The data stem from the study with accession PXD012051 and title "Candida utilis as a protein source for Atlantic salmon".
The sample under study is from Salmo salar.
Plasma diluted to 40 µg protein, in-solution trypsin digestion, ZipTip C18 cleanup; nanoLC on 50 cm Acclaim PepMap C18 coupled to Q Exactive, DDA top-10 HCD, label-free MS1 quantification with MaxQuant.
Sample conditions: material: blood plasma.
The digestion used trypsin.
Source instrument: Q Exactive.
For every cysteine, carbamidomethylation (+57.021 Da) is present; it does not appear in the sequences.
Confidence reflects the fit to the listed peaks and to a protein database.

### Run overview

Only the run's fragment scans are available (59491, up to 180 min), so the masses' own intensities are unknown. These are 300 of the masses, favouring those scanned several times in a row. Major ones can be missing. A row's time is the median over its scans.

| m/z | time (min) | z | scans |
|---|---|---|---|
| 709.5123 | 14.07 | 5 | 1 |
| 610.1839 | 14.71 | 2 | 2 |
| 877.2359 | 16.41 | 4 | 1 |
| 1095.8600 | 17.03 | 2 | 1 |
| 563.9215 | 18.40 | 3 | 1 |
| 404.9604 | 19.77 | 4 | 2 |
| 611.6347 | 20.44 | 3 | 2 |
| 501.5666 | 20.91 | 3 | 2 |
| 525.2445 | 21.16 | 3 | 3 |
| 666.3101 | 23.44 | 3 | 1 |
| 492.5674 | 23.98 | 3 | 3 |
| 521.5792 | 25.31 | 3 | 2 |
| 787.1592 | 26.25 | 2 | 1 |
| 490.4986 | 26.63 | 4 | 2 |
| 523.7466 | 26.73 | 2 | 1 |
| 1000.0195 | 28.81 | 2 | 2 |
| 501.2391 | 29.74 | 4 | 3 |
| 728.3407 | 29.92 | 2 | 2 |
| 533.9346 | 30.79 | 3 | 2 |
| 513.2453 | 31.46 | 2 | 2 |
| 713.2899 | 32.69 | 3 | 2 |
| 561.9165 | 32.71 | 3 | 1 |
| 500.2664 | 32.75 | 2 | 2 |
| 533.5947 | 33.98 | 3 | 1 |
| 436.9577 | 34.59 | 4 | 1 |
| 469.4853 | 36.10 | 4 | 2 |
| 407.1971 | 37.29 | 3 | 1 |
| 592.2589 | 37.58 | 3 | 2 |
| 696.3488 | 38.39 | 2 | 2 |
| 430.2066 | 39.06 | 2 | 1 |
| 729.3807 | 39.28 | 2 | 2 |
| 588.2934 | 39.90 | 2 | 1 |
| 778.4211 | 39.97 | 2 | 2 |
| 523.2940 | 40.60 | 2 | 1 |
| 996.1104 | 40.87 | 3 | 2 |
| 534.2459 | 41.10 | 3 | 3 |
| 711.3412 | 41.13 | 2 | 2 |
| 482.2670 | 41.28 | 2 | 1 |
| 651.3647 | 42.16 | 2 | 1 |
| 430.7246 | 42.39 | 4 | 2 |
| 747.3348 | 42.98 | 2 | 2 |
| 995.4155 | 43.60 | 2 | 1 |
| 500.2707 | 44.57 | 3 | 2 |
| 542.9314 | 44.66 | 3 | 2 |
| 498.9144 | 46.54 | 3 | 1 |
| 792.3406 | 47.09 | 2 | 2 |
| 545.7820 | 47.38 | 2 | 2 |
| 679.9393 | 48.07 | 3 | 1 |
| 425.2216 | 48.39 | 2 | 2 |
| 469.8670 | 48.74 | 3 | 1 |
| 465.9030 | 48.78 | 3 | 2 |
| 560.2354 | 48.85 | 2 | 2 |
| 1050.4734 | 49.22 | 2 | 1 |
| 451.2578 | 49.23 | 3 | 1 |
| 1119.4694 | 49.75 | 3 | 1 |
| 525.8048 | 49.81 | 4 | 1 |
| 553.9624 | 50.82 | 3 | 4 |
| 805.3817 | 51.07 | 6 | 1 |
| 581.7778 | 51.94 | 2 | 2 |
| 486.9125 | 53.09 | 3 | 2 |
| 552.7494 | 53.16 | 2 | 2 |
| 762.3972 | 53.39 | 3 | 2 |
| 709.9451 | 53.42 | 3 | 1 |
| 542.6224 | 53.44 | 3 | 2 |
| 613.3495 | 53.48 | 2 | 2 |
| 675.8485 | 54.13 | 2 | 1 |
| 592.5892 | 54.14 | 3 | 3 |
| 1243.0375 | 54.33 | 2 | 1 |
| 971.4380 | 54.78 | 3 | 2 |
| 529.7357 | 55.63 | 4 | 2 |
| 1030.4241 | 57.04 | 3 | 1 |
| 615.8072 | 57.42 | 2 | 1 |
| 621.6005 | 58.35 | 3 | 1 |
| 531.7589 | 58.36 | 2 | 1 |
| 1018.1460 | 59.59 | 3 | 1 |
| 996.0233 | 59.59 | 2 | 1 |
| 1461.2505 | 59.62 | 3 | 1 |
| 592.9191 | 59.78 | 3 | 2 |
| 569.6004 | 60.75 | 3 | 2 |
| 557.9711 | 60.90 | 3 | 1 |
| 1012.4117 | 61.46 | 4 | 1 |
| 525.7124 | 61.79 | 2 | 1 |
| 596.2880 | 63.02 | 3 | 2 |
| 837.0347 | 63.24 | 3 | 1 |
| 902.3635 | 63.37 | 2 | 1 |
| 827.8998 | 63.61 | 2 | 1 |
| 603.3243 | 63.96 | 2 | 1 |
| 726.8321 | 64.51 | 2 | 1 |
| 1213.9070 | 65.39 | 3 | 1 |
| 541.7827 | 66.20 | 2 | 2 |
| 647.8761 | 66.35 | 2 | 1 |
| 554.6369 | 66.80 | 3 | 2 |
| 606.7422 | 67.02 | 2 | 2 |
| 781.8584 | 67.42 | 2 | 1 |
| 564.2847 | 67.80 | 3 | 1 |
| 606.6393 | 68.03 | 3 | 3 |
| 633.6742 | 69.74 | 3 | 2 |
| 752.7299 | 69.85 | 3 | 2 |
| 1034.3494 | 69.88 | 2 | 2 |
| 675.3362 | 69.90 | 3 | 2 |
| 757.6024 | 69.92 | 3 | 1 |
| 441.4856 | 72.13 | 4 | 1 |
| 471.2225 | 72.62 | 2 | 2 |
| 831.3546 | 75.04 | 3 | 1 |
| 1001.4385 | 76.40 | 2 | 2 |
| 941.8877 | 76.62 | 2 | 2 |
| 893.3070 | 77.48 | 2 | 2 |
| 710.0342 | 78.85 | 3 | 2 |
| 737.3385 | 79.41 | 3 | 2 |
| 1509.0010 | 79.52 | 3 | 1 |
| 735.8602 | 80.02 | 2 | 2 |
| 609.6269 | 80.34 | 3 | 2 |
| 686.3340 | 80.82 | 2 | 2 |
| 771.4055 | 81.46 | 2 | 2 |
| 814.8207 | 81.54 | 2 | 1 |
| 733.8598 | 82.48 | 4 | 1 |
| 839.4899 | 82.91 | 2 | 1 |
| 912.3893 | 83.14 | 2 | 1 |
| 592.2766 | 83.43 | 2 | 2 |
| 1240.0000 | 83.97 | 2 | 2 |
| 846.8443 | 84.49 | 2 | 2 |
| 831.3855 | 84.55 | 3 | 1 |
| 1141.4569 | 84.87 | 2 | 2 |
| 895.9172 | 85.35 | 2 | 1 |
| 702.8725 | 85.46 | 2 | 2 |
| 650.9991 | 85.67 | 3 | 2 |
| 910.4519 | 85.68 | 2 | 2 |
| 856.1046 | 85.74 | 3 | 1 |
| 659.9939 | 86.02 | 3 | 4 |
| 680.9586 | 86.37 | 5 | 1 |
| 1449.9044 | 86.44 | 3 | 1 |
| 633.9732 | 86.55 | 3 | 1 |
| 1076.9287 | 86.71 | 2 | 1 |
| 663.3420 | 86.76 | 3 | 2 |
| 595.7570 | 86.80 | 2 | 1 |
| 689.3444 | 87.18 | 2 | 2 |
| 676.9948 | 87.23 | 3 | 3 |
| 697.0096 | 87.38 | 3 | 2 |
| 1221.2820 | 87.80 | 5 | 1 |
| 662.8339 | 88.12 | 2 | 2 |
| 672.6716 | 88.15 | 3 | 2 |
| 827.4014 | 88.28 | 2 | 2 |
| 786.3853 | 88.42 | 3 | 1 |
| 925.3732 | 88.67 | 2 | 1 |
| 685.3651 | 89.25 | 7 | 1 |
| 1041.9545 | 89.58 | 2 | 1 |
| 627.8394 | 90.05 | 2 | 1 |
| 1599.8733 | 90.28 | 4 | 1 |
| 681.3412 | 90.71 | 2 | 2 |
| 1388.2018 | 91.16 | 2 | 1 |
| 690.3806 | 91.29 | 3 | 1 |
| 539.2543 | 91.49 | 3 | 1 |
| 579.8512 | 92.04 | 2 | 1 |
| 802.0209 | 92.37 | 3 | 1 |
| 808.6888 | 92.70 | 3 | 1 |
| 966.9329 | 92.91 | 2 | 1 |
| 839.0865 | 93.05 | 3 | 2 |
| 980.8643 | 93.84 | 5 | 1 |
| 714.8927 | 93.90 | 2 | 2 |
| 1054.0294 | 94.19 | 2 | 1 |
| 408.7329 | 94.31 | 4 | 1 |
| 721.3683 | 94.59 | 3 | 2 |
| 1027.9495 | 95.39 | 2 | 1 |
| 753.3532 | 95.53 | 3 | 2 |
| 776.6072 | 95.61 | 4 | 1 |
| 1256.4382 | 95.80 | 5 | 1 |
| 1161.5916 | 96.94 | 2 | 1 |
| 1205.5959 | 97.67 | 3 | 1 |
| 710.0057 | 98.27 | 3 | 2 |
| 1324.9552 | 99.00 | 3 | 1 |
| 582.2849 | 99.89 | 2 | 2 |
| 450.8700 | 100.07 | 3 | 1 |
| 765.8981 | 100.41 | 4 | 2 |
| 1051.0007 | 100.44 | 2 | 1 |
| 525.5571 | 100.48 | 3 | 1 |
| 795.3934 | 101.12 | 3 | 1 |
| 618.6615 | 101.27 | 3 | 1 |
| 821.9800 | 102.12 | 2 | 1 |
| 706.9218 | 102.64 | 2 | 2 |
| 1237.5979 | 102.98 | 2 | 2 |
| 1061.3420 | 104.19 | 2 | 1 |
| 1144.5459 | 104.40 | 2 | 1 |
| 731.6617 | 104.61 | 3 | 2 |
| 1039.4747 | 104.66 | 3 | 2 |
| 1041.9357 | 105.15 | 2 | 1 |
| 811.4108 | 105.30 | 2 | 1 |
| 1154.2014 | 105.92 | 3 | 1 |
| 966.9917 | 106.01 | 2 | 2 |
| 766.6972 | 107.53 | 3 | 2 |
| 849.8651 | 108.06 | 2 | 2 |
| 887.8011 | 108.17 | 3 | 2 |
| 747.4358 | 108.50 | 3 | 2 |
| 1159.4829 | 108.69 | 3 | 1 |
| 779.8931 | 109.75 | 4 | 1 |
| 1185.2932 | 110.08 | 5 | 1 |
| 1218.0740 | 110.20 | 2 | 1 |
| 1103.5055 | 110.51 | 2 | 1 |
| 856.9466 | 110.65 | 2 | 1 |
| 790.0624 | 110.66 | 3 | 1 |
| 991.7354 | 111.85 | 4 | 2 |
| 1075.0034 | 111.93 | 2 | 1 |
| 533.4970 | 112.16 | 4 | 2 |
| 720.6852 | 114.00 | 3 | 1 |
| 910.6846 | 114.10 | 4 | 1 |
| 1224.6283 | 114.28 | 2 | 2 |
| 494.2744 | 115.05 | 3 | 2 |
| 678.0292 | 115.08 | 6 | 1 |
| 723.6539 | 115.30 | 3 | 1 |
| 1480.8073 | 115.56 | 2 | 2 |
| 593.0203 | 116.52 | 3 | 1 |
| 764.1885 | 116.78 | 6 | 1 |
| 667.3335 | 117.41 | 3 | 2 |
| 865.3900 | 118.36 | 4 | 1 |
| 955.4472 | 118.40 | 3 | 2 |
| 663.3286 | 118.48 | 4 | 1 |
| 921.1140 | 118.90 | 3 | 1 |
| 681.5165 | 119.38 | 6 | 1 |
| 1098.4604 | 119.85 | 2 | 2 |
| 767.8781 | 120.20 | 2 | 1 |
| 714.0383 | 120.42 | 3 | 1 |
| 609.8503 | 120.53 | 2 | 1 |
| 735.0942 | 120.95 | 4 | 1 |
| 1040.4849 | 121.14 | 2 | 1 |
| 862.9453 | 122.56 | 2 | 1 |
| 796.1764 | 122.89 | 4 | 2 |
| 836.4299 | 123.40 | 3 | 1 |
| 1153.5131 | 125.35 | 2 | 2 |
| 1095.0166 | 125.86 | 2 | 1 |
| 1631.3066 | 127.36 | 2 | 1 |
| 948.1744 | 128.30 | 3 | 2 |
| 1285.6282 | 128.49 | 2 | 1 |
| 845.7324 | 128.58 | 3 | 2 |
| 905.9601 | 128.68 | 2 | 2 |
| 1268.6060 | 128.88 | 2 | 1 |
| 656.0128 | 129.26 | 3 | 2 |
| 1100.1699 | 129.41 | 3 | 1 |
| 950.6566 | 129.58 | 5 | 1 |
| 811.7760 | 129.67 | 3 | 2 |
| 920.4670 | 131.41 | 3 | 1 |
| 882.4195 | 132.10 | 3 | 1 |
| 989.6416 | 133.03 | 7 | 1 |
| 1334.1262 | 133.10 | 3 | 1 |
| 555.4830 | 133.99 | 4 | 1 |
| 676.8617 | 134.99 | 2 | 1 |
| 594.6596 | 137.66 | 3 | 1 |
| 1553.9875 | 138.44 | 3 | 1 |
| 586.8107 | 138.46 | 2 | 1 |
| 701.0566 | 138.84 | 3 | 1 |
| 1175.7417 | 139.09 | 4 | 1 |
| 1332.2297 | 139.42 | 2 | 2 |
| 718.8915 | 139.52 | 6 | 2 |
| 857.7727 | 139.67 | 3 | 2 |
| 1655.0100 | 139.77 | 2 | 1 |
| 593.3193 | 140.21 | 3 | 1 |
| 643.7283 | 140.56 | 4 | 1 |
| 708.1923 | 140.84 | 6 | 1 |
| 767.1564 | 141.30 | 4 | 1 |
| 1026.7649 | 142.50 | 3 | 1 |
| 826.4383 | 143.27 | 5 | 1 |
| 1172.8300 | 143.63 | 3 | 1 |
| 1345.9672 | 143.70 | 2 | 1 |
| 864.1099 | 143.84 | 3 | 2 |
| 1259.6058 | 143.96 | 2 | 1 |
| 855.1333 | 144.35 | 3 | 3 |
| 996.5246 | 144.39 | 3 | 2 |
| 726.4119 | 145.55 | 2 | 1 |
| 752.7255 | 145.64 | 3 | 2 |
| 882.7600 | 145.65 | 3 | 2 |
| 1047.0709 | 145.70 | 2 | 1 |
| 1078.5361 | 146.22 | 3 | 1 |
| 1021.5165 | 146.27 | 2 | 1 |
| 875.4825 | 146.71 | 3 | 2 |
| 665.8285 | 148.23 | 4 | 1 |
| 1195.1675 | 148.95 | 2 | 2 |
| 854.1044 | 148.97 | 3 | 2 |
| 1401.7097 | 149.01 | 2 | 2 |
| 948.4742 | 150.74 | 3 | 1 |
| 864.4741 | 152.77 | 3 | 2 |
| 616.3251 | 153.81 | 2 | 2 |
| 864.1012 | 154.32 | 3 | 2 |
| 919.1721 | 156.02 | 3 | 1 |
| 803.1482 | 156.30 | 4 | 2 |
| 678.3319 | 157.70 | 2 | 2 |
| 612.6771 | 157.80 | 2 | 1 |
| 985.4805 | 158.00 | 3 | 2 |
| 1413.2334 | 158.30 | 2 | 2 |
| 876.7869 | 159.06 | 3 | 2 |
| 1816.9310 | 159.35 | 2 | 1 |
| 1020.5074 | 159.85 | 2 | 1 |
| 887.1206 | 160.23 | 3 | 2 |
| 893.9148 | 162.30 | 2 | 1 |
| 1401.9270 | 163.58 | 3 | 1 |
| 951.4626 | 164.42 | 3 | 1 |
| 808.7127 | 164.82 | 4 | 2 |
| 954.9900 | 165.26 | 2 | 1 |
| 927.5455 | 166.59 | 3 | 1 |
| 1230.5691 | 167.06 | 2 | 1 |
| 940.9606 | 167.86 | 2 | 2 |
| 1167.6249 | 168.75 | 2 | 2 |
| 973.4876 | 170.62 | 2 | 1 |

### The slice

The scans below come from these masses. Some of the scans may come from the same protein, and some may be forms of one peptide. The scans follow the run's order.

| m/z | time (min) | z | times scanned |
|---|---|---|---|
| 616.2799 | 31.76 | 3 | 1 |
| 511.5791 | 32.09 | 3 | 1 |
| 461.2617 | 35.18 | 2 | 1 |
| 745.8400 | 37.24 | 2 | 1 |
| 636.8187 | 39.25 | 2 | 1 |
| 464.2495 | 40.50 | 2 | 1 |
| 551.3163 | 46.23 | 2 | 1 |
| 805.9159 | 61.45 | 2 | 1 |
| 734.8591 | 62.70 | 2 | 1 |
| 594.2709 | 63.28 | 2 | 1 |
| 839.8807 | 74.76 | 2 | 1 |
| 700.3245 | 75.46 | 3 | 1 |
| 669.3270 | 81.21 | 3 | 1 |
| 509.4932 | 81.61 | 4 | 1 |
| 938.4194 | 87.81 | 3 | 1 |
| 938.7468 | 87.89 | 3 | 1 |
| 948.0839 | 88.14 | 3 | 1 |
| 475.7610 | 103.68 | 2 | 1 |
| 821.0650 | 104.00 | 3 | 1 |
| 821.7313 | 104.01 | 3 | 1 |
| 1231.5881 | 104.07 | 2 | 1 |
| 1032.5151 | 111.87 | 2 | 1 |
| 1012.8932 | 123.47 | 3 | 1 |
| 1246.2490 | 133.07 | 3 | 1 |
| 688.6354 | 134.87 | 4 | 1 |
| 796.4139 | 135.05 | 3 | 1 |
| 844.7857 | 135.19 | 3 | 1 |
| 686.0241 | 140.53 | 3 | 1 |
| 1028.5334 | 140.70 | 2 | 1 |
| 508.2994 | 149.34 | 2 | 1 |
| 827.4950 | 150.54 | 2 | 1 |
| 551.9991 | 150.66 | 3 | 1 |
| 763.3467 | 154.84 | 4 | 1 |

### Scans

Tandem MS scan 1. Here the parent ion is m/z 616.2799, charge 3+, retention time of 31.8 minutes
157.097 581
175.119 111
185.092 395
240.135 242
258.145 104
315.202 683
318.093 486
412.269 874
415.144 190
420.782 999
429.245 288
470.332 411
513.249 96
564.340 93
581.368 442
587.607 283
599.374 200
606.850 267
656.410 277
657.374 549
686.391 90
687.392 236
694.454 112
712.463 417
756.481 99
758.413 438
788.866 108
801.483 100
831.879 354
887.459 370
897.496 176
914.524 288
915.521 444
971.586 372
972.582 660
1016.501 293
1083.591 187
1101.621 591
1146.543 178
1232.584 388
Candidate sequences:
- SPSDDLSEEETPRQEK, highly likely
Annotated peaks: {"157.097": "a2", "185.092": "b2", "258.145": "y2-H2O", "318.093": "internal SDD", "415.144": "internal PSDD", "657.374": "y5", "758.413": "y6", "831.879": "y14^2", "887.459": "y7", "1016.501": "y8", "1232.584": "y10"}

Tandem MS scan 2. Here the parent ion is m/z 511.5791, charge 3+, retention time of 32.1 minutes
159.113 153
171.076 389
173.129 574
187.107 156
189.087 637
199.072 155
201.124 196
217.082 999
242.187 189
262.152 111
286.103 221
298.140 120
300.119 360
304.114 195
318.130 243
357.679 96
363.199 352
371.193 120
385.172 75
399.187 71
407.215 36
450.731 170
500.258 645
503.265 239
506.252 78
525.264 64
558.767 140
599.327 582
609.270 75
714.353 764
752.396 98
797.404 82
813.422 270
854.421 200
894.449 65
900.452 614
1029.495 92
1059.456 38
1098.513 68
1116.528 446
Candidate sequences:
- TDTVSESVDVHTSR, almost certain
Annotated peaks: {"159.113": "internal VS-CO", "173.129": "internal TV-CO", "187.107": "internal VS", "189.087": "a2", "199.072": "b2-H2O", "201.124": "internal TV", "217.082": "b2", "262.152": "y2", "286.103": "internal SES-H2O", "300.119": "b3-H2O", "304.114": "internal SES", "318.130": "b3", "357.679": "y6^2", "363.199": "y3", "399.187": "b4-H2O", "407.215": "y7^2", "450.731": "y8^2", "500.258": "y4", "506.252": "y9-H2O^2", "558.767": "y10^2", "599.327": "y5", "714.353": "y6", "813.422": "y7", "900.452": "y8", "1029.495": "y9", "1098.513": "y10-H2O", "1116.528": "y10"}

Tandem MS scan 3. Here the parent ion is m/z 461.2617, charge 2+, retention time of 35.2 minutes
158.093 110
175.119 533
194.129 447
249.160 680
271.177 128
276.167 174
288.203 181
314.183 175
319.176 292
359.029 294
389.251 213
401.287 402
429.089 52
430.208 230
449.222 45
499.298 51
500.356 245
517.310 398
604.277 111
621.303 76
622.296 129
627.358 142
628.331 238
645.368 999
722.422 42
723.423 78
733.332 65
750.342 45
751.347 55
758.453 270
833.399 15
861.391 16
Candidate sequences:
- YLQQITR, almost certain
Annotated peaks: {"158.093": "y1-NH3", "175.119": "y1", "249.160": "a2", "276.167": "y2", "314.183": "y5-H2O^2", "389.251": "y3", "499.298": "y4-H2O", "517.310": "y4", "627.358": "y5-H2O", "645.368": "y5", "758.453": "y6"}

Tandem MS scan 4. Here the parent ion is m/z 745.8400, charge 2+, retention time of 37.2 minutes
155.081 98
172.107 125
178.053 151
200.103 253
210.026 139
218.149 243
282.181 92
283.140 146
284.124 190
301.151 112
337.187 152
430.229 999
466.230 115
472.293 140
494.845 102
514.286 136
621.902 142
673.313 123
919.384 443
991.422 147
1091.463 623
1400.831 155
Candidate sequences:
- QATVTAMDQDPDAK, almost certain
Annotated peaks: {"172.107": "a2", "200.103": "b2", "218.149": "y2", "283.140": "b3-H2O", "284.124": "b3-NH3", "301.151": "b3", "430.229": "y4", "673.313": "y6", "919.384": "y8", "1091.463": "y10"}

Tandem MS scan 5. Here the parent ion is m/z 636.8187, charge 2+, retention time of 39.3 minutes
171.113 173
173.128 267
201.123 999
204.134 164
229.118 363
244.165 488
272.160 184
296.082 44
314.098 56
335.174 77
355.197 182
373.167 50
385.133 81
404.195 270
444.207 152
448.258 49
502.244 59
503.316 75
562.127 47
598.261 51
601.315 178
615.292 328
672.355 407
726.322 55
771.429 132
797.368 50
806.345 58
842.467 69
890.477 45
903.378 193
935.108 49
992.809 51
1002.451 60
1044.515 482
Candidate sequences:
- VESDAVAVEEPK, almost certain
Annotated peaks: {"171.113": "internal AV", "201.123": "a2", "229.118": "b2", "244.165": "y2", "355.197": "y3-H2O", "502.244": "y4", "601.315": "y5", "672.355": "y6", "771.429": "y7", "842.467": "y8", "1044.515": "y10"}

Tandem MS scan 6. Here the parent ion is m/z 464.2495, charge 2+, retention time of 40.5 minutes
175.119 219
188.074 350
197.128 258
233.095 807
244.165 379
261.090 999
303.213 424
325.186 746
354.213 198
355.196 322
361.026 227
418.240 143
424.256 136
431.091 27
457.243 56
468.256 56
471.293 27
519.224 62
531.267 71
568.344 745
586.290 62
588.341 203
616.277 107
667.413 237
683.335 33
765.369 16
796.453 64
Candidate sequences:
- MEVPVQPK, highly likely
Annotated peaks: {"197.128": "internal VP", "233.095": "a2", "244.165": "y2", "261.090": "b2", "325.186": "internal PVQ", "354.213": "y3-H2O", "355.196": "y3-NH3", "424.256": "internal VPVQ", "471.293": "y4", "568.344": "y5", "667.413": "y6", "796.453": "y7"}

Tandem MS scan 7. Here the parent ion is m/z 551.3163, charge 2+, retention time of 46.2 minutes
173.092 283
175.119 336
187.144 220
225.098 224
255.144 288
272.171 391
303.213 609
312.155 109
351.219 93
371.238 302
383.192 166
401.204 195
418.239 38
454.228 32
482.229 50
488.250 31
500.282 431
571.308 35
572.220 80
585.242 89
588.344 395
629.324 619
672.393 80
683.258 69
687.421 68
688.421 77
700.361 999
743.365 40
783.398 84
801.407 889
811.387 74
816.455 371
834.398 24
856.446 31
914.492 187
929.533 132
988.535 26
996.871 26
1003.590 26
Candidate sequences:
- ATLDIGIDKR, almost certain
Annotated peaks: {"173.092": "b2", "175.119": "y1", "303.213": "y2", "351.219": "y6^2", "383.192": "b4-H2O", "401.204": "b4", "418.239": "y3", "571.308": "b6", "588.344": "y5", "816.455": "y7", "929.533": "y8"}

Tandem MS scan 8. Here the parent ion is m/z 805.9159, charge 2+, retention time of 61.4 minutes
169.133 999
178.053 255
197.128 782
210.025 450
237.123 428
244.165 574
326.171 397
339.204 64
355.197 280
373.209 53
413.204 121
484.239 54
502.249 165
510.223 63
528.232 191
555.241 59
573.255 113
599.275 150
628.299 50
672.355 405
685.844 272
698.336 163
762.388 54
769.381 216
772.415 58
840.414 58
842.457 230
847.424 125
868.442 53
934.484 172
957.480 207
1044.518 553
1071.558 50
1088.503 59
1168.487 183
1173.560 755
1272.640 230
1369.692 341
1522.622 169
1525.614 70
Compared with scan 5, the neutral mass is about 338.19 Da heavier. Recurring here: that scan's y2, y4, y6, y8 and y10.
Candidate sequences:
- AAVPVESDAVAVEEPK, almost certain
Annotated peaks: {"169.133": "internal VP-CO", "197.128": "internal VP", "244.165": "y2", "326.171": "internal PVE", "339.204": "b4", "355.197": "y3-H2O", "373.209": "y3", "413.204": "internal PVES", "484.239": "y4-H2O", "502.249": "y4", "528.232": "internal PVESD", "628.299": "y12-NH3^2", "672.355": "y6", "769.381": "b8", "840.414": "b9", "842.457": "y8", "957.480": "y9", "1044.518": "y10", "1173.560": "y11", "1272.640": "y12", "1369.692": "y13"}

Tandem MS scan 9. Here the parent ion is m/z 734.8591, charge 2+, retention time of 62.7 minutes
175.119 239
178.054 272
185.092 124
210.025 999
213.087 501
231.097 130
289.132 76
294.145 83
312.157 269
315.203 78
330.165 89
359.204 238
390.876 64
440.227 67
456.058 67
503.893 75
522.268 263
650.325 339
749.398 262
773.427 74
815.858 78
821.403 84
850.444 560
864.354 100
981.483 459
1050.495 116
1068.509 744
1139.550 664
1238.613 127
Candidate sequences:
- ETVASMTVQYSPR, almost certain
Annotated peaks: {"175.119": "y1", "185.092": "internal SP", "213.087": "b2-H2O", "231.097": "b2", "312.157": "b3-H2O", "330.165": "b3", "359.204": "y3", "522.268": "y4", "650.325": "y5", "749.398": "y6", "850.444": "y7", "981.483": "y8", "1050.495": "y9-H2O", "1068.509": "y9", "1139.550": "y10", "1238.613": "y11"}

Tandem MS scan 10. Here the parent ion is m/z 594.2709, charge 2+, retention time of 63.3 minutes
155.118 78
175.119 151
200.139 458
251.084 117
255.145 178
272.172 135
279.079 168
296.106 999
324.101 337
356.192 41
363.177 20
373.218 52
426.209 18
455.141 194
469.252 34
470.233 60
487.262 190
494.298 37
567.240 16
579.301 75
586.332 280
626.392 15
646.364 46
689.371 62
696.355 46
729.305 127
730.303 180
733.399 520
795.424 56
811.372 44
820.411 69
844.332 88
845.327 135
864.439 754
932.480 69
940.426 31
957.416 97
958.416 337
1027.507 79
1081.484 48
Candidate sequences:
- CYMFVNTPR, almost certain
Annotated peaks: {"175.119": "y1", "255.145": "y2-NH3", "272.172": "y2", "296.106": "a2", "324.101": "b2", "356.192": "y3-NH3", "373.218": "y3", "455.141": "b3", "469.252": "y4-H2O", "470.233": "y4-NH3", "487.262": "y4", "586.332": "y5", "733.399": "y6", "864.439": "y7", "1027.507": "y8"}

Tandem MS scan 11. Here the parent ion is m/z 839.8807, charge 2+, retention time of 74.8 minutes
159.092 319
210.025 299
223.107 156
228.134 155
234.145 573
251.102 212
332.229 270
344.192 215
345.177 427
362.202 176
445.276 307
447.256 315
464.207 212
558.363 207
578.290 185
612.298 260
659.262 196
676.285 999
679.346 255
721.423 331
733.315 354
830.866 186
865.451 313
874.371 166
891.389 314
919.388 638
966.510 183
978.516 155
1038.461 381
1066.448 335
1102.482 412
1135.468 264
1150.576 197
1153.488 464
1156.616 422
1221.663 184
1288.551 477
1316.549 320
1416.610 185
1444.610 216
Candidate sequences:
- RFCPDGWFSYQSK picked at isotope +1, almost certain
Annotated peaks: {"159.092": "imm W", "223.107": "internal SY-CO", "234.145": "y2", "251.102": "internal SY", "344.192": "y3-H2O", "345.177": "y3-NH3", "362.202": "y3", "464.207": "b3", "612.298": "y5", "659.262": "b5-NH3", "676.285": "b5", "733.315": "b6", "830.866": "p-NH3^2", "891.389": "a7", "919.388": "b7", "1038.461": "a8", "1066.448": "b8", "1135.468": "b9-H2O", "1153.488": "b9", "1288.551": "a10", "1316.549": "b10", "1416.610": "a11", "1444.610": "b11"}

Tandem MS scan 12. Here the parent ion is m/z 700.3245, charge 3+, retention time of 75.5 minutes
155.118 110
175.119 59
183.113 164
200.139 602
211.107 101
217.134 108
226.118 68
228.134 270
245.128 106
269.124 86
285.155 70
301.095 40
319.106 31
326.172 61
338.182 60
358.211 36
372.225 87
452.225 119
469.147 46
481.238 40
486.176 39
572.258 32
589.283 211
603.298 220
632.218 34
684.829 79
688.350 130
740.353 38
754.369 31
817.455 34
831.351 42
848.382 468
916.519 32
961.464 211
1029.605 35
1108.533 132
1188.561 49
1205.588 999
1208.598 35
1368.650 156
Candidate sequences:
- NLGCGTQYPFICVHNYR, almost certain
Annotated peaks: {"175.119": "y1", "200.139": "a2", "211.107": "b2-NH3", "217.134": "internal PF-CO", "228.134": "b2", "245.128": "internal PF", "285.155": "b3", "301.095": "internal CGT-H2O", "319.106": "internal CGT", "338.182": "y2", "358.211": "internal PFI", "452.225": "y3", "481.238": "y7^2", "572.258": "y4-NH3", "589.283": "y4", "603.298": "y9^2", "684.829": "y10^2", "688.350": "y5", "754.369": "internal PFICVH", "831.351": "y6-NH3", "848.382": "y6", "961.464": "y7", "1108.533": "y8", "1188.561": "y9-NH3", "1205.588": "y9", "1368.650": "y10"}

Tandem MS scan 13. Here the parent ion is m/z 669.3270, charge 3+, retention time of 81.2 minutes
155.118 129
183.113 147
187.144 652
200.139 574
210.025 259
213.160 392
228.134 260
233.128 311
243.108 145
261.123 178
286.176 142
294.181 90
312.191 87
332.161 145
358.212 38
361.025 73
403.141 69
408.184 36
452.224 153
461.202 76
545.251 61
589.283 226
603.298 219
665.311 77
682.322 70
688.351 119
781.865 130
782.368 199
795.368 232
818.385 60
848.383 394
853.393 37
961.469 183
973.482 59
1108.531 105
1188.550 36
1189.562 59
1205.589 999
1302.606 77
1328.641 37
Candidate sequences:
- NLGCGGQLPFICVHNYR picked at isotope +1, almost certain
Annotated peaks: {"200.139": "a2", "228.134": "b2", "243.108": "internal GGQ", "358.212": "internal LPF", "403.141": "internal CGGQ", "452.224": "y3", "589.283": "y4", "603.298": "y9^2", "688.351": "y5", "782.368": "b8-H2O", "848.383": "y6", "961.469": "y7", "1108.531": "y8", "1188.550": "y9-NH3", "1189.562": "y9-NH3 isotope", "1205.589": "y9"}

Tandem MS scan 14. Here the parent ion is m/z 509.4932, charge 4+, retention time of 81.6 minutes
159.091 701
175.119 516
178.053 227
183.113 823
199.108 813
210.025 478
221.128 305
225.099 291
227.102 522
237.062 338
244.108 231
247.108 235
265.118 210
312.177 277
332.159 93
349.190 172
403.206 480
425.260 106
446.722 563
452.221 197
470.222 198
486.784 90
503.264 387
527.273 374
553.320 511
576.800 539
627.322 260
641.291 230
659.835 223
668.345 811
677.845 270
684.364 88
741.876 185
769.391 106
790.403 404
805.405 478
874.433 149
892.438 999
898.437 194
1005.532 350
Candidate sequences:
- GSEYGWTTFLSHDQLHR picked at isotope +1, almost certain
Annotated peaks: {"159.091": "imm W", "175.119": "y1", "225.099": "internal SH", "244.108": "internal GW", "312.177": "y2", "403.206": "y6^2", "425.260": "y3", "446.722": "y7^2", "503.264": "y8^2", "553.320": "y4", "576.800": "y9^2", "627.322": "y10^2", "668.345": "y5", "677.845": "y11^2", "805.405": "y6", "874.433": "y7-H2O", "892.438": "y7"}

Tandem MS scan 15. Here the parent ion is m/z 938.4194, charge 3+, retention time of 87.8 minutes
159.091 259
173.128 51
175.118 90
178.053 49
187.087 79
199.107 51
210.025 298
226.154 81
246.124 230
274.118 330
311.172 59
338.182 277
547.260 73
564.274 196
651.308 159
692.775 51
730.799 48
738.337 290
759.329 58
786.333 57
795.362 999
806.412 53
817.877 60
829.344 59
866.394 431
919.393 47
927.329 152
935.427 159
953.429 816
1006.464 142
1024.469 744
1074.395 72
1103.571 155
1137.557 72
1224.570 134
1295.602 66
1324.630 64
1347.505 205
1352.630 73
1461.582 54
Candidate sequences:
- SWFGAEEHCNELGASLASAGSSPEYR picked at isotope +1, almost certain
Annotated peaks: {"159.091": "imm W", "175.118": "y1", "246.124": "a2", "274.118": "b2", "338.182": "y2", "547.260": "y4-NH3", "564.274": "y4", "651.308": "y5", "730.799": "b12^2", "738.337": "y6", "795.362": "y7", "829.344": "b15-H2O^2", "866.394": "y8", "935.427": "y9-H2O", "953.429": "y9", "1006.464": "y10-H2O", "1024.469": "y10", "1137.557": "y11", "1224.570": "y12", "1295.602": "y13", "1347.505": "b11", "1352.630": "y14"}

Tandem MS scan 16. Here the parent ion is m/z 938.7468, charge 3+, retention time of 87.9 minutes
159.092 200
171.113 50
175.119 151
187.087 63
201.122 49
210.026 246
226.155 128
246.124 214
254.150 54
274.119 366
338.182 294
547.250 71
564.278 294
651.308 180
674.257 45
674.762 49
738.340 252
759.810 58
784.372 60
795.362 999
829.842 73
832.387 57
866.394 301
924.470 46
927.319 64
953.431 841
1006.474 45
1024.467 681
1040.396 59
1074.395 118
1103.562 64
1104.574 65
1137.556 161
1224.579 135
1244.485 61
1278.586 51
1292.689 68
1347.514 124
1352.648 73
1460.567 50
Candidate sequences:
- SWFGAEEHCNELGASLASAGSSPEYR picked at isotope +2, almost certain
Annotated peaks: {"159.092": "imm W", "171.113": "internal LG", "175.119": "y1", "201.122": "internal SL", "246.124": "a2", "274.119": "b2", "338.182": "y2", "547.250": "y4-NH3", "564.278": "y4", "651.308": "y5", "674.257": "b11^2", "674.762": "b11^2 isotope", "738.340": "y6", "795.362": "y7", "866.394": "y8", "953.431": "y9", "1024.467": "y10", "1137.556": "y11", "1224.579": "y12", "1278.586": "y13-NH3", "1347.514": "b11", "1352.648": "y14"}

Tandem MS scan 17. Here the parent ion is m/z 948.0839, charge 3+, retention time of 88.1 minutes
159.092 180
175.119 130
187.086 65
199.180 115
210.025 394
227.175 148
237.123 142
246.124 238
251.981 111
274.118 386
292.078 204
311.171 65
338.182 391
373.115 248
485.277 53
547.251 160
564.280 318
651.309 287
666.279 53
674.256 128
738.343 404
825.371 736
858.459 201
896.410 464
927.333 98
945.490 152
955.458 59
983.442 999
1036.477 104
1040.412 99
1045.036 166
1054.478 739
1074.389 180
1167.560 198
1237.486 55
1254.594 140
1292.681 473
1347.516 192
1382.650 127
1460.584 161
Candidate sequences:
- SWFGAEEHCNELGASLASASSSPEYR, almost certain
Annotated peaks: {"159.092": "imm W", "175.119": "y1", "246.124": "a2", "274.118": "b2", "338.182": "y2", "547.251": "y4-NH3", "564.280": "y4", "651.309": "y5", "674.256": "b11^2", "738.343": "y6", "825.371": "y7", "896.410": "y8", "983.442": "y9", "1036.477": "y10-H2O", "1054.478": "y10", "1167.560": "y11", "1254.594": "y12", "1347.516": "b11", "1382.650": "y14", "1460.584": "b12"}

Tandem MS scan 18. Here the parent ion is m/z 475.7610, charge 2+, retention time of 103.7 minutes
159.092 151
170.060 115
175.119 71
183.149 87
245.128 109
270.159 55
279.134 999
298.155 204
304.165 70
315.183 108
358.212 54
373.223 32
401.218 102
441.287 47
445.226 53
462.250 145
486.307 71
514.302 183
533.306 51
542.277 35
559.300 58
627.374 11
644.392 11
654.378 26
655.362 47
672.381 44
Candidate sequences:
- WKFPIPY, highly likely
Annotated peaks: {"159.092": "imm W", "245.128": "internal FP", "279.134": "y2", "298.155": "b2-NH3", "315.183": "b2", "358.212": "internal FPI", "373.223": "internal KFP", "445.226": "b3-NH3", "462.250": "b3", "486.307": "internal KFPI", "542.277": "b4-NH3", "559.300": "b4", "644.392": "a5", "654.378": "b5-H2O", "655.362": "b5-NH3", "672.381": "b5"}

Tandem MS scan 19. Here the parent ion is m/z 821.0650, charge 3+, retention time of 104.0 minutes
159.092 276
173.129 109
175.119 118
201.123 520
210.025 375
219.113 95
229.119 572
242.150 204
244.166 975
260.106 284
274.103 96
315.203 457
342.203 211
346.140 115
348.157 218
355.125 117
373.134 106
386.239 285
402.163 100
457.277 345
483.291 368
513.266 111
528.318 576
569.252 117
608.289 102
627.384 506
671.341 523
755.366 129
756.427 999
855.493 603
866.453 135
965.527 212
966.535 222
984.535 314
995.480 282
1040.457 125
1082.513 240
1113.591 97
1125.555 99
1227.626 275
Candidate sequences:
- LSDAQGVFSEAENEEVEVAAAAPK, almost certain
Annotated peaks: {"173.129": "a2", "201.123": "b2", "229.119": "internal EV", "242.150": "internal VAA", "244.166": "y2", "274.103": "internal SDA", "315.203": "y3", "355.125": "internal ENE-H2O", "373.134": "internal ENE", "386.239": "y4", "402.163": "internal SDAQ", "457.277": "y5", "528.318": "y6", "627.384": "y7", "671.341": "b7", "756.427": "y8", "855.493": "y9", "966.535": "y10-H2O", "984.535": "y10", "1113.591": "y11", "1227.626": "y12"}

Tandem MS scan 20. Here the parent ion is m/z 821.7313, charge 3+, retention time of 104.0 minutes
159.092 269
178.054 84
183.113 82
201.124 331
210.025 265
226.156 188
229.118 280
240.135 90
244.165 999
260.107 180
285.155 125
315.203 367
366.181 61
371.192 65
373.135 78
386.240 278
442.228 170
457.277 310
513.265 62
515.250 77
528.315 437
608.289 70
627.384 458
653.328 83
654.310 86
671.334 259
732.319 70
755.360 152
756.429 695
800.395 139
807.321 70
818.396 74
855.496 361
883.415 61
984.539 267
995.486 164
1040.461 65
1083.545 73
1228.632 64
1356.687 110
Candidate sequences:
- LSDAQGVFSEAENEEVEVAAAAPK picked at isotope +2, almost certain
Annotated peaks: {"183.113": "b2-H2O", "201.124": "b2", "226.156": "y2-H2O", "229.118": "internal EV", "240.135": "internal AAP", "244.165": "y2", "285.155": "internal QGV", "315.203": "y3", "371.192": "internal EVAA", "373.135": "internal ENE", "386.240": "y4", "457.277": "y5", "515.250": "b5", "528.315": "y6", "627.384": "y7", "653.328": "b7-H2O", "654.310": "b7-NH3", "671.334": "b7", "756.429": "y8", "800.395": "b8-H2O", "855.496": "y9", "984.539": "y10"}

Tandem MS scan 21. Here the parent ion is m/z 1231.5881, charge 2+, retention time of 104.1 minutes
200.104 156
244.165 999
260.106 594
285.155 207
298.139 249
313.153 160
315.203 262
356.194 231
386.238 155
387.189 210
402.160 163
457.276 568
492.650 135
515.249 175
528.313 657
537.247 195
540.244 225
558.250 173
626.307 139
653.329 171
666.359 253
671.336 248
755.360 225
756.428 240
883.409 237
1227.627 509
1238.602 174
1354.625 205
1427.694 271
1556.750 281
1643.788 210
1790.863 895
Candidate sequences:
- LSDAQGVFSEAENEEVEVAAAAPK picked at isotope +1, almost certain
Annotated peaks: {"200.104": "internal AQ", "244.165": "y2", "285.155": "internal QGV", "298.139": "b3-H2O", "315.203": "y3", "356.194": "internal AQGV", "386.238": "y4", "387.189": "b4", "402.160": "internal SDAQ", "457.276": "y5", "515.249": "b5", "528.313": "y6", "653.329": "b7-H2O", "671.336": "b7", "756.428": "y8", "1227.627": "y12", "1427.694": "y14", "1556.750": "y15", "1643.788": "y16", "1790.863": "y17"}

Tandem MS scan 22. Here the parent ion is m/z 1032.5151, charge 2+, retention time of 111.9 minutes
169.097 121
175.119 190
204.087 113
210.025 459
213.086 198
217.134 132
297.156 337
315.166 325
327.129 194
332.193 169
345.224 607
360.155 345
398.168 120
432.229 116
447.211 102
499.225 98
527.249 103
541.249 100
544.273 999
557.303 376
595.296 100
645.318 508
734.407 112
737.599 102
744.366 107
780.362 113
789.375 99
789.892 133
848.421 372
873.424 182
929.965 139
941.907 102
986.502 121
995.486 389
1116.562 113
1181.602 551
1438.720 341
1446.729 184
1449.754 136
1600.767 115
Candidate sequences:
- VNTYFGTVSVFYQPDGIR picked at isotope +1, highly likely
Annotated peaks: {"175.119": "y1", "297.156": "b3-H2O", "315.166": "b3", "345.224": "y3", "398.168": "internal QPDG", "557.303": "y5", "848.421": "y7", "995.486": "y8", "1181.602": "y10", "1438.720": "y13"}

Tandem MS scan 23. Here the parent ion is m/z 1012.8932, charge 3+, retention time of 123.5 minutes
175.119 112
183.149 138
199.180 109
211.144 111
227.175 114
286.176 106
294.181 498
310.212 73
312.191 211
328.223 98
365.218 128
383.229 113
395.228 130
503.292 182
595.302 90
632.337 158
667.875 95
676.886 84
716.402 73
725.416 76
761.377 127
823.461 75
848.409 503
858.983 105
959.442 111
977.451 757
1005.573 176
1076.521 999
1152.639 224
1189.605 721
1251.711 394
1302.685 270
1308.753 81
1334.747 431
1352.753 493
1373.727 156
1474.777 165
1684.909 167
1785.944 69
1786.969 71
Candidate sequences:
- ILTLAVEHQFVTPLTALLVESEEAKER, almost certain
Annotated peaks: {"175.119": "y1", "183.149": "internal PL-CO", "199.180": "a2", "211.144": "internal PL", "227.175": "b2", "286.176": "internal TLA", "294.181": "internal TPL-H2O", "310.212": "b3-H2O", "312.191": "internal TPL", "328.223": "b3", "383.229": "internal PLTA", "503.292": "y4", "595.302": "y10^2", "632.337": "y5", "667.875": "b12-H2O^2", "676.886": "b12^2", "716.402": "b13-H2O^2", "761.377": "y6", "823.461": "b15-H2O^2", "848.409": "y7", "858.983": "b16-H2O^2", "959.442": "y8-H2O", "977.451": "y8", "1005.573": "b9", "1076.521": "y9", "1152.639": "b10", "1189.605": "y10", "1251.711": "b11", "1302.685": "y11", "1334.747": "b12-H2O", "1352.753": "b12", "1373.727": "y12", "1474.777": "y13", "1684.909": "y15", "1785.944": "y16"}

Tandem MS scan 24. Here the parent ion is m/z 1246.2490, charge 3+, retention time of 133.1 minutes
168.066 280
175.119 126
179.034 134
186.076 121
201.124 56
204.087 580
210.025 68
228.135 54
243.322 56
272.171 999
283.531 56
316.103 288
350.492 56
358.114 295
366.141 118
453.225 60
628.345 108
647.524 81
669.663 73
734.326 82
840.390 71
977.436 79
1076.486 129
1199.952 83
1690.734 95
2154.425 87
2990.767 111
Candidate sequences:
- YGGDADAGELREDILDINSEADLNLFEGDIAGDPR picked at isotope +1, about even
Annotated peaks: {"175.119": "y1", "272.171": "y2", "628.345": "y6", "1076.486": "y10", "1690.734": "b16"}

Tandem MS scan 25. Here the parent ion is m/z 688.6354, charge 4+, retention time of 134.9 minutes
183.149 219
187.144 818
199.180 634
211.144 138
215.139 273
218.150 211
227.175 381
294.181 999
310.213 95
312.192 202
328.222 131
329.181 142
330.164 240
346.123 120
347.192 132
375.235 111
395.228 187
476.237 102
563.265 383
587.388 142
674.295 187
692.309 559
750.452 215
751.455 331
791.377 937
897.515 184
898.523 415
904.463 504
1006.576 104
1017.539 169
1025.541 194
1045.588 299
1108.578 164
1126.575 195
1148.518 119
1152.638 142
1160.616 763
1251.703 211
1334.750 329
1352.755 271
Compared with scan 23, this peptide measures about 285.15 Da lighter. Shared peaks include scan 23's b2, b3, b10, b11 and b12. Moved by the same mass: scan 23's y4 to 218.150 (y2 here), y5 to 347.192 (y3 here), y6 to 476.237 (y4 here), y7 to 563.265 (y5 here), y8 to 692.309 (y6 here).
Candidate sequences:
- ILTLAVEHQFVTPLTALLVESEEAK, almost certain
Annotated peaks: {"183.149": "internal PL-CO", "199.180": "a2", "211.144": "internal PL", "218.150": "y2", "227.175": "b2", "294.181": "internal TPL-H2O", "310.213": "b3-H2O", "312.192": "internal TPL", "328.222": "b3", "329.181": "y3-H2O", "330.164": "y3-NH3", "346.123": "internal ESE", "347.192": "y3", "476.237": "y4", "563.265": "y5", "674.295": "y6-H2O", "692.309": "y6", "791.377": "y7", "904.463": "y8", "1017.539": "y9", "1152.638": "b10", "1251.703": "b11", "1334.750": "b12-H2O", "1352.755": "b12"}
Likely co-fragmented peptide: TLDFFYLVISR (2+, m/z 687.38): b2 215.139, y3 375.235, y5 587.388, y6 750.452, y7 897.515

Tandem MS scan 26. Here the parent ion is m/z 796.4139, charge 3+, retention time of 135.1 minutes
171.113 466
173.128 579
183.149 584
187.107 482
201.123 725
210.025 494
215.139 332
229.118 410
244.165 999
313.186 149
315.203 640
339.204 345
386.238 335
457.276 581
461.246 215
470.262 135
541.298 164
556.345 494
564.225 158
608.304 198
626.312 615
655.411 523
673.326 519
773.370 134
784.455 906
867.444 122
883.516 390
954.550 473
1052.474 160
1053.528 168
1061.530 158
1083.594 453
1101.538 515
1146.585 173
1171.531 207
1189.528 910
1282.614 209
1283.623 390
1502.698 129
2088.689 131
Candidate sequences:
- LSDGPGVFSEAEIEAVEVVAAAPK picked at isotope +2, almost certain
Annotated peaks: {"171.113": "internal AV", "173.128": "a2", "201.123": "b2", "229.118": "internal VE", "244.165": "y2", "313.186": "internal VAAA", "315.203": "y3", "386.238": "y4", "457.276": "y5", "556.345": "y6", "608.304": "b7-H2O", "626.312": "b7", "655.411": "y7", "784.455": "y8", "883.516": "y9", "954.550": "y10", "1083.594": "y11", "1171.531": "b12-H2O", "1189.528": "b12", "1502.698": "b15"}

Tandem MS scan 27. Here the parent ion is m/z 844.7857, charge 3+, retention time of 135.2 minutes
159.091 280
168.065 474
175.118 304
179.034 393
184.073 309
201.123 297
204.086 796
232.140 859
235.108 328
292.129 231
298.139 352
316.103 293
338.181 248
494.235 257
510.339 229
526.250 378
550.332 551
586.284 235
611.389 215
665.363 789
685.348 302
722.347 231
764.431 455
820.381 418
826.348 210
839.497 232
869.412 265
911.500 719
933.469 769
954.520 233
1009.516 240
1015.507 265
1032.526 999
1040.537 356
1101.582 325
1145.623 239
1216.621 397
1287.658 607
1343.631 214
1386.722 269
Candidate sequences:
- SFLKNDDLVIVADFDDLTHLLK picked at isotope +1, almost certain
Annotated peaks: {"235.108": "b2", "510.339": "y4", "611.389": "y5", "685.348": "y12-NH3^2", "820.381": "b7", "839.497": "y7", "933.469": "b8", "954.520": "y8", "1015.507": "b9-NH3", "1032.526": "b9", "1101.582": "y9", "1145.623": "b10", "1216.621": "y10", "1287.658": "y11", "1386.722": "y12"}

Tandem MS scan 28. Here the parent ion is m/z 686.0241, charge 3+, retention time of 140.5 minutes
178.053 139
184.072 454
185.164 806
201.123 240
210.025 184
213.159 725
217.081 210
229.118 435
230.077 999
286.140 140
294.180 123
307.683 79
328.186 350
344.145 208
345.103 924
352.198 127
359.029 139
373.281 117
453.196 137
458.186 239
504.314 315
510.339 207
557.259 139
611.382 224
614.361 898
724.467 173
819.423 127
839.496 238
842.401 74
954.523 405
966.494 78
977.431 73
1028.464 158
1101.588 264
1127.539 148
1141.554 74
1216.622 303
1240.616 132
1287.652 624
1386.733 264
Candidate sequences:
- NDDLVIVADFDDLTHLLK, almost certain
Annotated peaks: {"185.164": "internal LV-CO", "201.123": "internal DL-CO", "213.159": "internal LV", "229.118": "internal DL", "230.077": "b2", "286.140": "internal VAD", "328.186": "internal DLV", "344.145": "internal DDL", "345.103": "b3", "352.198": "internal LTH", "373.281": "y3", "458.186": "b4", "510.339": "y4", "557.259": "b5", "611.382": "y5", "724.467": "y6", "839.496": "y7", "842.401": "b15^2", "954.523": "y8", "1101.588": "y9", "1216.622": "y10", "1287.652": "y11", "1386.733": "y12"}

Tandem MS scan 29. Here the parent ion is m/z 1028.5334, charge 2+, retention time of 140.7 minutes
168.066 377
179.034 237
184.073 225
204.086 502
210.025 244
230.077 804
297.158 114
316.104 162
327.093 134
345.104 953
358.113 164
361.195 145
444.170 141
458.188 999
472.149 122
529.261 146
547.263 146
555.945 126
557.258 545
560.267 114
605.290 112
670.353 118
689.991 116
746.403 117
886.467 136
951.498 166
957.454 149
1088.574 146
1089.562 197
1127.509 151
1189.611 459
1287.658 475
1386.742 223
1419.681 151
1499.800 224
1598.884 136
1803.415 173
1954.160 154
The same neutral mass as scan 28, in a different charge state and at about the same time. Recurring here: scan 28's b2, b3, b4, b5, y11 and y12.
Candidate sequences:
- NDDLVIVADFDDLTHLLK, highly likely
Annotated peaks: {"230.077": "b2", "327.093": "b3-H2O", "345.104": "b3", "458.188": "b4", "529.261": "a5", "557.258": "b5", "670.353": "b6", "1287.658": "y11", "1386.742": "y12", "1499.800": "y13", "1598.884": "y14"}

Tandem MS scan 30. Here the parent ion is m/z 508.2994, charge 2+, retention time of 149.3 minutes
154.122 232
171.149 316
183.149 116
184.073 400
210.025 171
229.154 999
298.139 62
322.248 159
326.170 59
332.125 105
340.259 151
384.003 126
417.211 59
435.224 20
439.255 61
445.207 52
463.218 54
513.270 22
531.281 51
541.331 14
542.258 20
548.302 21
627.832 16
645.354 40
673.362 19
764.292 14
Candidate sequences:
- LDSFLPLPL picked at isotope +1, more likely than not
Annotated peaks: {"229.154": "y2", "298.139": "b3-H2O", "435.224": "a4", "445.207": "b4-H2O", "463.218": "b4", "673.362": "b6"}

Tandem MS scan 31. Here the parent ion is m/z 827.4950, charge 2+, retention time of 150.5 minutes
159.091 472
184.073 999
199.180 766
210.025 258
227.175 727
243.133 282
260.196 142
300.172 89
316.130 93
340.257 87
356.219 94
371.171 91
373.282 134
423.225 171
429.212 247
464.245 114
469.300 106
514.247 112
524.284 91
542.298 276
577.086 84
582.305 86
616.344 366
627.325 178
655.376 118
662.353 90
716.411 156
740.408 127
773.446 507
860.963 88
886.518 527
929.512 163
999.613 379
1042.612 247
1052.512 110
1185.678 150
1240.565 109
Candidate sequences:
- LIIEWLLGDEVLLK, almost certain
Annotated peaks: {"159.091": "imm W", "199.180": "a2", "227.175": "b2", "243.133": "internal IE", "260.196": "y2", "300.172": "internal WL", "316.130": "internal EW", "340.257": "b3", "356.219": "internal IIE", "373.282": "y3", "429.212": "internal IEW", "469.300": "b4", "542.298": "internal IIEW", "655.376": "b5", "716.411": "y6", "773.446": "y7", "886.518": "y8", "999.613": "y9", "1185.678": "y10"}

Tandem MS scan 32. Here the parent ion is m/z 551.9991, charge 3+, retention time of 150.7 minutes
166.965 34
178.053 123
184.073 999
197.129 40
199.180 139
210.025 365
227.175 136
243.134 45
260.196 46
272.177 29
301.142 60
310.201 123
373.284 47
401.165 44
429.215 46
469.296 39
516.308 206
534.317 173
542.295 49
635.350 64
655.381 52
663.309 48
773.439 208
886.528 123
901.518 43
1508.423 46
Same neutral mass as scan 31, at another charge and at about the same time. Shared peaks include scan 31's b2, b4, b5, y2, y3, y7 and y8.
Candidate sequences:
- LIIEWLLGDEVLLK, almost certain
Annotated peaks: {"199.180": "a2", "227.175": "b2", "260.196": "y2", "373.284": "y3", "401.165": "internal GDEV", "429.215": "internal IEW", "469.296": "b4", "542.295": "internal IIEW", "655.381": "b5", "773.439": "y7", "886.528": "y8"}

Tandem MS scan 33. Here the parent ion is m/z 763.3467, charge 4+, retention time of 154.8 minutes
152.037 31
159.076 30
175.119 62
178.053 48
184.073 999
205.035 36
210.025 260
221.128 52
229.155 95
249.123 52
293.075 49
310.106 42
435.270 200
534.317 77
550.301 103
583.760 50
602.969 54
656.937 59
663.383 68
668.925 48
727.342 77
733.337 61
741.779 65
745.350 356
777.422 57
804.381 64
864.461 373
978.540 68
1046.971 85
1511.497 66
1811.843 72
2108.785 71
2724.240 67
Candidate sequences: not identified

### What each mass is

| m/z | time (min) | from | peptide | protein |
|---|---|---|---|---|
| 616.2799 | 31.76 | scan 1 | SPSDDLSEEETPRQEK | mep1a.2 |
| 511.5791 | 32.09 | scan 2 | TDTVSESVDVHTSR | si:ch211-183d21.1 |
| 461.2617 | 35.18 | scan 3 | YLQQITR | ISP2 |
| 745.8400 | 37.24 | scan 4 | QATVTAMDQDPDAK | mep1a.2 |
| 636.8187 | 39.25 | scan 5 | VESDAVAVEEPK | ISP2 |
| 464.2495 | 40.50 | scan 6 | MEVPVQPK | mep1a.2 |
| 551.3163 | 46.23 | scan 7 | ATLDIGIDKR | Vascular cell adhesion protein 1 isoform X1 (A0A1S3QXK6) |
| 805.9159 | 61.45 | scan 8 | AAVPVESDAVAVEEPK | ISP2 |
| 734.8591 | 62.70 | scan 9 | ETVASMTVQYSPR | Vascular cell adhesion protein 1 isoform X1 (A0A1S3QXK6) |
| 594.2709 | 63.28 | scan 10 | CYMFVNTPR | ISP2 |
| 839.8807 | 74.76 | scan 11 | RFCPDGWFSYQSK picked at isotope +1 | ISP2 |
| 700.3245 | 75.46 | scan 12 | NLGCGTQYPFICVHNYR | ISP2 |
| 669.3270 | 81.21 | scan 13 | NLGCGGQLPFICVHNYR picked at isotope +1 | a variant or close relative of ISP2 |
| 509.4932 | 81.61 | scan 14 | GSEYGWTTFLSHDQLHR picked at isotope +1 | mep1a.2 |
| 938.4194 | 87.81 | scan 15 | SWFGAEEHCNELGASLASAGSSPEYR picked at isotope +1 | a variant or close relative of ISP2 |
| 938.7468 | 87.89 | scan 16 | SWFGAEEHCNELGASLASAGSSPEYR picked at isotope +2 | a variant or close relative of ISP2 |
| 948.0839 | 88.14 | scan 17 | SWFGAEEHCNELGASLASASSSPEYR | ISP2 |
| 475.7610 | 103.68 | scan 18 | WKFPIPY | mep1a.2 |
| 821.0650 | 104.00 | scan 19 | LSDAQGVFSEAENEEVEVAAAAPK | ISP2 |
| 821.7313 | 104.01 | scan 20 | LSDAQGVFSEAENEEVEVAAAAPK picked at isotope +2 | ISP2 |
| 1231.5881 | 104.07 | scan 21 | LSDAQGVFSEAENEEVEVAAAAPK picked at isotope +1 | ISP2 |
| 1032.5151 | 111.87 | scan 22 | VNTYFGTVSVFYQPDGIR picked at isotope +1 | Inter-alpha-trypsin inhibitor heavy chain H2 (A0A1S3SG78) |
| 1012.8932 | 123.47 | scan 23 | ILTLAVEHQFVTPLTALLVESEEAKER | Inter-alpha-trypsin inhibitor heavy chain H2 (A0A1S3SG78) |
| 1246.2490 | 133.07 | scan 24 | YGGDADAGELREDILDINSEADLNLFEGDIAGDPR picked at isotope +1 (uncertain) | mep1a.2, if the peptide is right |
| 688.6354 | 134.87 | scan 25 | ILTLAVEHQFVTPLTALLVESEEAK | Inter-alpha-trypsin inhibitor heavy chain H2 (A0A1S3SG78) |
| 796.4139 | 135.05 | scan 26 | LSDGPGVFSEAEIEAVEVVAAAPK picked at isotope +2 | a variant or close relative of ISP2 |
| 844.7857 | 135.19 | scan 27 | SFLKNDDLVIVADFDDLTHLLK picked at isotope +1 | mep1a.2 |
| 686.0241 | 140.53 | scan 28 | NDDLVIVADFDDLTHLLK | mep1a.2 |
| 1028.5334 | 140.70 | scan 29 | NDDLVIVADFDDLTHLLK | mep1a.2 |
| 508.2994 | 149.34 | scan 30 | LDSFLPLPL picked at isotope +1 (uncertain) | Inter-alpha-trypsin inhibitor heavy chain H2 (A0A1S3SG78), if the peptide is right |
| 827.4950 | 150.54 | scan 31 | LIIEWLLGDEVLLK | Vascular cell adhesion protein 1 isoform X1 (A0A1S3QXK6) |
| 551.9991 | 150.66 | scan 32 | LIIEWLLGDEVLLK | Vascular cell adhesion protein 1 isoform X1 (A0A1S3QXK6) |
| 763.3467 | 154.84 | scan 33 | unlabelled | - |

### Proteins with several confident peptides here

- Scans 1, 4, 6, 14, 18, 27, 28 and 29: 7 peptides of Meprin A subunit (mep1a.2, A0A1S3MAL5). These scans cover residues 74-80, 505-518, 556-572 and 574-619 of its 709 residues. Scan 24 may belong here too.
- Scans 3, 5, 8, 10, 11, 12, 13, 15, 16, 17, 19, 20, 21 and 26: 11 peptides of Type-2 ice-structuring protein (ISP2, B5X7T8) or of its close relatives.
- Scans 7, 9, 31 and 32: 3 peptides of Vascular cell adhesion protein 1 isoform X1 (LOC106598299, A0A1S3QXK6). These scans cover residues 175-188, 219-228 and 231-243 of its 646 residues.
- Scans 22, 23 and 25: 3 peptides of Inter-alpha-trypsin inhibitor heavy chain H2 (LOC106609267, A0A1S3SG78). These scans cover residues 603-629 and 749-766 of its 941 residues. Scan 30 may belong here too.